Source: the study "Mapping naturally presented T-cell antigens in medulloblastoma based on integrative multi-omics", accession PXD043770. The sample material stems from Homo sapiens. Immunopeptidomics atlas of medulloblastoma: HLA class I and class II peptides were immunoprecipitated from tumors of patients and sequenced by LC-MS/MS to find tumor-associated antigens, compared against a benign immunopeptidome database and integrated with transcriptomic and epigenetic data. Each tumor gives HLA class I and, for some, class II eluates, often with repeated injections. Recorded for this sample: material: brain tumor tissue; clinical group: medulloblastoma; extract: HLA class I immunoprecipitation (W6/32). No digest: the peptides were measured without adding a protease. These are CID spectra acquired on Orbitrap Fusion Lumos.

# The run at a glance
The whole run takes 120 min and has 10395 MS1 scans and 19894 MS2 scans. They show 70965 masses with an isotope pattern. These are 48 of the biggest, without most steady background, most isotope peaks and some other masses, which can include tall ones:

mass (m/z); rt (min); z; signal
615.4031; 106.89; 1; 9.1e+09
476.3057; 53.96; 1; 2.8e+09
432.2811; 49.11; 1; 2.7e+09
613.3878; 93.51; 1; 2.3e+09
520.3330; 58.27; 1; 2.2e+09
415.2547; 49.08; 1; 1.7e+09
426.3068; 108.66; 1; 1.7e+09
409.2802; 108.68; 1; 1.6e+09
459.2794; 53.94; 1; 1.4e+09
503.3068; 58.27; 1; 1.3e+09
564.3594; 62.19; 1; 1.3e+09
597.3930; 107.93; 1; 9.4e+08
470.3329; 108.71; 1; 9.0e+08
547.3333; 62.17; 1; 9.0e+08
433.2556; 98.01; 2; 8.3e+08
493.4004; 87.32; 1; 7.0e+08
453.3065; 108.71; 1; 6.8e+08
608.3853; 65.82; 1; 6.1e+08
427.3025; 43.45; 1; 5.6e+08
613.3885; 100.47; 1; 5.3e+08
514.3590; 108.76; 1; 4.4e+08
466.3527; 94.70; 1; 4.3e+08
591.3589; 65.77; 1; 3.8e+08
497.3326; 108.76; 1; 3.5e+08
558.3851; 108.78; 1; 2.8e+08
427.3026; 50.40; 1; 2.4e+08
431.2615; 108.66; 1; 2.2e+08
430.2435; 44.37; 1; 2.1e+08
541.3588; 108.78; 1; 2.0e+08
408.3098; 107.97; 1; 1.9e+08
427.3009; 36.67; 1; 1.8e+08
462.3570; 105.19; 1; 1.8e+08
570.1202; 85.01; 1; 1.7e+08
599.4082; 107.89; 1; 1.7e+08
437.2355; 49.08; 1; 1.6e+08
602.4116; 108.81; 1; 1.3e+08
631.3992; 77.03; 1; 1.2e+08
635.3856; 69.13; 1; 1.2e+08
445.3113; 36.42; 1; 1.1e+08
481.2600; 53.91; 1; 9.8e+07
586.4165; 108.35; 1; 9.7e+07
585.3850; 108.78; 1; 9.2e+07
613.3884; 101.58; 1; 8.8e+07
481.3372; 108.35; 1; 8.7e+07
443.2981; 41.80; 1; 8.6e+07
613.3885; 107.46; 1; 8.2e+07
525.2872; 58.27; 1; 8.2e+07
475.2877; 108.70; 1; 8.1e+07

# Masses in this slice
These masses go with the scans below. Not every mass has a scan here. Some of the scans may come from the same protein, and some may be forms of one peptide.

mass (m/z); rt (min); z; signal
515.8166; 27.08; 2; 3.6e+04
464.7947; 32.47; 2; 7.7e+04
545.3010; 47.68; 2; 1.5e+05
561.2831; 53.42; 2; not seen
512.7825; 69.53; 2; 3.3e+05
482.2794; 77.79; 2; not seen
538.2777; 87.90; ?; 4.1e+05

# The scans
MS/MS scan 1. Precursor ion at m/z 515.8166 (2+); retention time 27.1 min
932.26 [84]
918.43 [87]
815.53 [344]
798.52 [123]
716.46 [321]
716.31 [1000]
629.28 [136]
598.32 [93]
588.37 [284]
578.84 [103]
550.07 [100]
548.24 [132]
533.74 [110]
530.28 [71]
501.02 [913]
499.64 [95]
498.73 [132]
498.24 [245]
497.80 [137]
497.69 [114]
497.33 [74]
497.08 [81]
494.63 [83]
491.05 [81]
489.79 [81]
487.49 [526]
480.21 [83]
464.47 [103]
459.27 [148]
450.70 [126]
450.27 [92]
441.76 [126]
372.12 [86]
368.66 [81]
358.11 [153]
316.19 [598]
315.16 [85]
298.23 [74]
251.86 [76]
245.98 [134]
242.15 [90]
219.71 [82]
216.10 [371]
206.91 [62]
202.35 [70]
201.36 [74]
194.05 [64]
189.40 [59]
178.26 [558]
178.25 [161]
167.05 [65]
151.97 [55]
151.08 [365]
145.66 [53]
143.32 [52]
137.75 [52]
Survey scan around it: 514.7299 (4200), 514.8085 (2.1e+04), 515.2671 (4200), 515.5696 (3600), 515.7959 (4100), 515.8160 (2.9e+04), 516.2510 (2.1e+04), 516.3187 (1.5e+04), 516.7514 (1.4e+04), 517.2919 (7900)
What each peak is:
588.37: y5+
716.46: y6+
815.53: y7+
216.10: b2+
315.16: b3+
450.27: b8++
242.15: y2-H2O+
441.76: b8-NH3++
ID: SQVKSKLQI
Estimated probability: 0.99
Protein: Nck-associated protein 5-like (NCKAP5L, Q9HCH0)

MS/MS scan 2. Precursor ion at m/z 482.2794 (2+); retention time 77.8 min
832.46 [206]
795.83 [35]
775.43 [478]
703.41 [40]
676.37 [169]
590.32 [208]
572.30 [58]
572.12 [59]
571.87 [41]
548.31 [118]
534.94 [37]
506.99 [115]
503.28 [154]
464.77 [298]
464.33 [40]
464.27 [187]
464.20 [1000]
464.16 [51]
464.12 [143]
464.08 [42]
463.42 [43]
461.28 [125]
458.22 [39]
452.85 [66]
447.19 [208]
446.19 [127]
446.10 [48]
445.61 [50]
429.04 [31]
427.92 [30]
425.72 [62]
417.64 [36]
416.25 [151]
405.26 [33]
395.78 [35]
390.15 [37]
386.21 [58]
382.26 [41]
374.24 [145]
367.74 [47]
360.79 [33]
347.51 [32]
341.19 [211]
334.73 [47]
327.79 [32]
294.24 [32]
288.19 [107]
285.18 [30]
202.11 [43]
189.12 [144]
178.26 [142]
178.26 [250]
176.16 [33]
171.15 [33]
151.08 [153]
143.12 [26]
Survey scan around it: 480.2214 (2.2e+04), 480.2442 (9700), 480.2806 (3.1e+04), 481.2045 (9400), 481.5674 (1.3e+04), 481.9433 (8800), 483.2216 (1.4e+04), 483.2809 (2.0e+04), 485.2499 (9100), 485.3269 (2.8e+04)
What each peak is:
189.12: y2+
288.19: y3+
416.25: y4+
503.28: y5+
590.32: y6+
374.24: b3+
461.28: b4+
548.31: b5+
676.37: b6+
775.43: b7+
832.46: b8+
572.30: y6-H2O+
ID: FLLSSQVGL
Estimated probability: 0.99
Protein: Exostosin-2 (EXT2, Q93063)

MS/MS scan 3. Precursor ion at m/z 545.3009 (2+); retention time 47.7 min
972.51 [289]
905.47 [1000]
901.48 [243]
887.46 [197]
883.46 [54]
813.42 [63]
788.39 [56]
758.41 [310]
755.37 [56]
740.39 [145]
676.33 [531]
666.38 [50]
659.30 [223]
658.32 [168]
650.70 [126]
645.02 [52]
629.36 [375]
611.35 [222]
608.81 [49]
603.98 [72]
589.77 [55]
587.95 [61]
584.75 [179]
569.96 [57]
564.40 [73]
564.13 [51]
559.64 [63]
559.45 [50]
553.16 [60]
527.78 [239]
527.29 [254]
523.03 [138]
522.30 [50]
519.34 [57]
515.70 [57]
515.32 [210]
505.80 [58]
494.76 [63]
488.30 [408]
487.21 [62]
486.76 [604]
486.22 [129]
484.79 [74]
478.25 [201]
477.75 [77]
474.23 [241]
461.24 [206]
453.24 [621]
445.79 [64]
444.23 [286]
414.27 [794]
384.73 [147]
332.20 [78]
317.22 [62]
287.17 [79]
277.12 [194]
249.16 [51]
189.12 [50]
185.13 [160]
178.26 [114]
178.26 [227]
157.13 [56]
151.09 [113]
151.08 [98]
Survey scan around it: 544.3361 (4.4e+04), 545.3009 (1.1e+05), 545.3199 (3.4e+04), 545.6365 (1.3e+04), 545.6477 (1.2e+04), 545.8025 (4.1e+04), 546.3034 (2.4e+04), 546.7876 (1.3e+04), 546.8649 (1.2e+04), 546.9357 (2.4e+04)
What each peak is:
189.12: y2+
317.22: y3+
414.27: y4+
515.32: y5+
629.36: y6+
758.41: y7+
905.47: y8+
453.24: y8++
185.13: b2+
332.20: b3+
461.24: b4+
676.33: b6+
901.48: b8+
972.51: b9+
486.76: b9++
249.16: y5-H2O++
611.35: y6-H2O+
740.39: y7-H2O+
887.46: y8-H2O+
444.23: y8-H2O++
658.32: b6-H2O+
659.30: b6-NH3+
755.37: b7-H2O+
883.46: b8-H2O+
477.75: b9-H2O++
157.13: a2+
277.12: internal FE
ID: ALFENTPKAV
Estimated probability: 0.99
Protein: Phosphorylase b kinase gamma catalytic chain, skeletal muscle/heart isoform (PHKG1, Q16816)

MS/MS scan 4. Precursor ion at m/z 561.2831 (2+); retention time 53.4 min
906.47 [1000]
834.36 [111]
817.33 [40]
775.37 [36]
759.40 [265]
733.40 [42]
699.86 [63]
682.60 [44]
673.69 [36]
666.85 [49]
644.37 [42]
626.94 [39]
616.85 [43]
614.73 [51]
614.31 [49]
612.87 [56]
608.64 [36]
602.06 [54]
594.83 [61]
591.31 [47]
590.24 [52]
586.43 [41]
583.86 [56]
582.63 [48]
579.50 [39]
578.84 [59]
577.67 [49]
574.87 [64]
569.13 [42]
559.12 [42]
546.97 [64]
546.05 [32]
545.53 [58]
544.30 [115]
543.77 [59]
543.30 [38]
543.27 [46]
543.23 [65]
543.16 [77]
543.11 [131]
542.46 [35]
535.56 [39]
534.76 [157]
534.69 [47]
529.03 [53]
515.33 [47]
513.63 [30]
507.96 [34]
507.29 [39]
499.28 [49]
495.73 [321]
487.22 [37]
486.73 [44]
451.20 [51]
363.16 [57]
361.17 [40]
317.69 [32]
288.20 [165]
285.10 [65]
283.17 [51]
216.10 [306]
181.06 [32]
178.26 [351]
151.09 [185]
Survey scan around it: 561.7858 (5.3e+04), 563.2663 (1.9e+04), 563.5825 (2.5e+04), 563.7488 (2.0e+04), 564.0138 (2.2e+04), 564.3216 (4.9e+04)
What each peak is:
288.20: y2+
515.33: y4+
644.37: y5+
759.40: y6+
906.47: y7+
216.10: b2+
363.16: b3+
834.36: b7+
495.73: b8++
817.33: b7-NH3+
486.73: b8-H2O++
487.22: b8-NH3++
ID: SQFDENIRI
Estimated probability: 0.99
Protein: E3 ubiquitin-protein ligase BRE1A (RNF20, Q5VTR2)

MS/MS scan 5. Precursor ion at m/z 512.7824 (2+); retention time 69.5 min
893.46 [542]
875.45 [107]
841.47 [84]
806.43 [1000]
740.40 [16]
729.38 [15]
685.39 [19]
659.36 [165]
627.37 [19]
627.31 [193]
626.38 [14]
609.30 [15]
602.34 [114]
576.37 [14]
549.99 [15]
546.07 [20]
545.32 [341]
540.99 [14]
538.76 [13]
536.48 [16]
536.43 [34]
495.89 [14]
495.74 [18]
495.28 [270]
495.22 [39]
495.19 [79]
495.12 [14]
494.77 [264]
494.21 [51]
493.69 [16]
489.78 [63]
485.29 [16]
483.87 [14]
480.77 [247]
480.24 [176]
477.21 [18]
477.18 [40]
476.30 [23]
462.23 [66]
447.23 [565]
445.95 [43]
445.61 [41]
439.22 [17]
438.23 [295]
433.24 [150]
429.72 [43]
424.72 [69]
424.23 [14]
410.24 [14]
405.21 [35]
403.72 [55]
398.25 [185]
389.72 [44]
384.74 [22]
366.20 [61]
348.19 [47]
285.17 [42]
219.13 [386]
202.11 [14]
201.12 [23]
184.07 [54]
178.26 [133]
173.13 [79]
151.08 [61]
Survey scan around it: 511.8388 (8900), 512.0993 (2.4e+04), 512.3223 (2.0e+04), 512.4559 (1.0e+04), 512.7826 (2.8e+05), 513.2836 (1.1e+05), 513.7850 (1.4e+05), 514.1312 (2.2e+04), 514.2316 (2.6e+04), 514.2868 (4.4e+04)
What each peak is:
219.13: y2+
366.20: y3+
480.24: y5+
627.31: y6+
740.40: y7+
285.17: b2+
398.25: b3+
545.32: b4+
602.34: b5+
659.36: b6+
806.43: b7+
403.72: b7++
893.46: b8+
447.23: b8++
201.12: y2-H2O+
348.19: y3-H2O+
405.21: y4-H2O+
462.23: y5-H2O+
609.30: y6-H2O+
875.45: b8-H2O+
438.23: b8-H2O++
ID: RQLFGGFSI
Estimated probability: 0.99
Protein: Sodium/potassium-transporting ATPase subunit alpha-2 (ATP1A2, P50993) (or a close relative)

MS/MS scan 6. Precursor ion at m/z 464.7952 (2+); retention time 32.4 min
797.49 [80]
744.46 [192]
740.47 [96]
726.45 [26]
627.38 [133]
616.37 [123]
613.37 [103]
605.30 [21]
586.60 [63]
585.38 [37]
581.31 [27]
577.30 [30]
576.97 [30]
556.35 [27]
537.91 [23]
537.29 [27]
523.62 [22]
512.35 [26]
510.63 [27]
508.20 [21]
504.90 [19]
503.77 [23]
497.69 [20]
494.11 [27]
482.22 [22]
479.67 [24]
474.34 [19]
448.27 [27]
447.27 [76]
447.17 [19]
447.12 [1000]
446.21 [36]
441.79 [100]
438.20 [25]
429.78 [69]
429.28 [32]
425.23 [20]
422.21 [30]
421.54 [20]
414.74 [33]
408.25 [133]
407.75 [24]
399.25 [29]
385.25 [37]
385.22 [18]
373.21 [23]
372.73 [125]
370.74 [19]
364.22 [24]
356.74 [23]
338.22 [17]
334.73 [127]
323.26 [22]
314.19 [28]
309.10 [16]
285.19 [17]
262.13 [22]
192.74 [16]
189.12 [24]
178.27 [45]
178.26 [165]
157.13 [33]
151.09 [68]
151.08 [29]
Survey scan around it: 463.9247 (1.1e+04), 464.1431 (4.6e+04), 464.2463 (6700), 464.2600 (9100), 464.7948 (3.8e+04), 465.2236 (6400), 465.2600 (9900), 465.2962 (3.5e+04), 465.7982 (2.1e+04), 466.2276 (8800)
What each peak is:
189.12: y2+
616.37: y6+
744.46: y7+
372.73: y7++
429.28: y8++
512.35: b5+
627.38: b6+
314.19: b6++
740.47: b7+
370.74: b7++
797.49: b8+
399.25: b8++
726.45: y7-H2O+
364.22: y7-NH3++
157.13: a2+
ID: ALKKADIGI
Estimated probability: 0.99
Protein: Sodium/potassium-transporting ATPase subunit alpha-2 (ATP1A2, P50993) (or a close relative)

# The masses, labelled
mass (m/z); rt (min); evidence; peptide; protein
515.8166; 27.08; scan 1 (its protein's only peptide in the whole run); SQVKSKLQI; NCKAP5L (rests on one peptide)
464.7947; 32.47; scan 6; ALKKADIGI; ATP1A2 (or a close relative)
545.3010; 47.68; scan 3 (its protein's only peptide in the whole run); ALFENTPKAV; PHKG1 (rests on one peptide)
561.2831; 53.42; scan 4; SQFDENIRI; RNF20
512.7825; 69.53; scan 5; RQLFGGFSI; ATP1A2 (or a close relative)
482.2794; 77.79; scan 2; FLLSSQVGL; EXT2
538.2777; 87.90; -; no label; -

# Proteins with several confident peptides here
- Scans 5 and 6: 2 peptides of Sodium/potassium-transporting ATPase subunit alpha-2 (ATP1A2, P50993). These scans cover residues 92-100 and 721-729 of its 1020 residues. Each could also come from a close relative.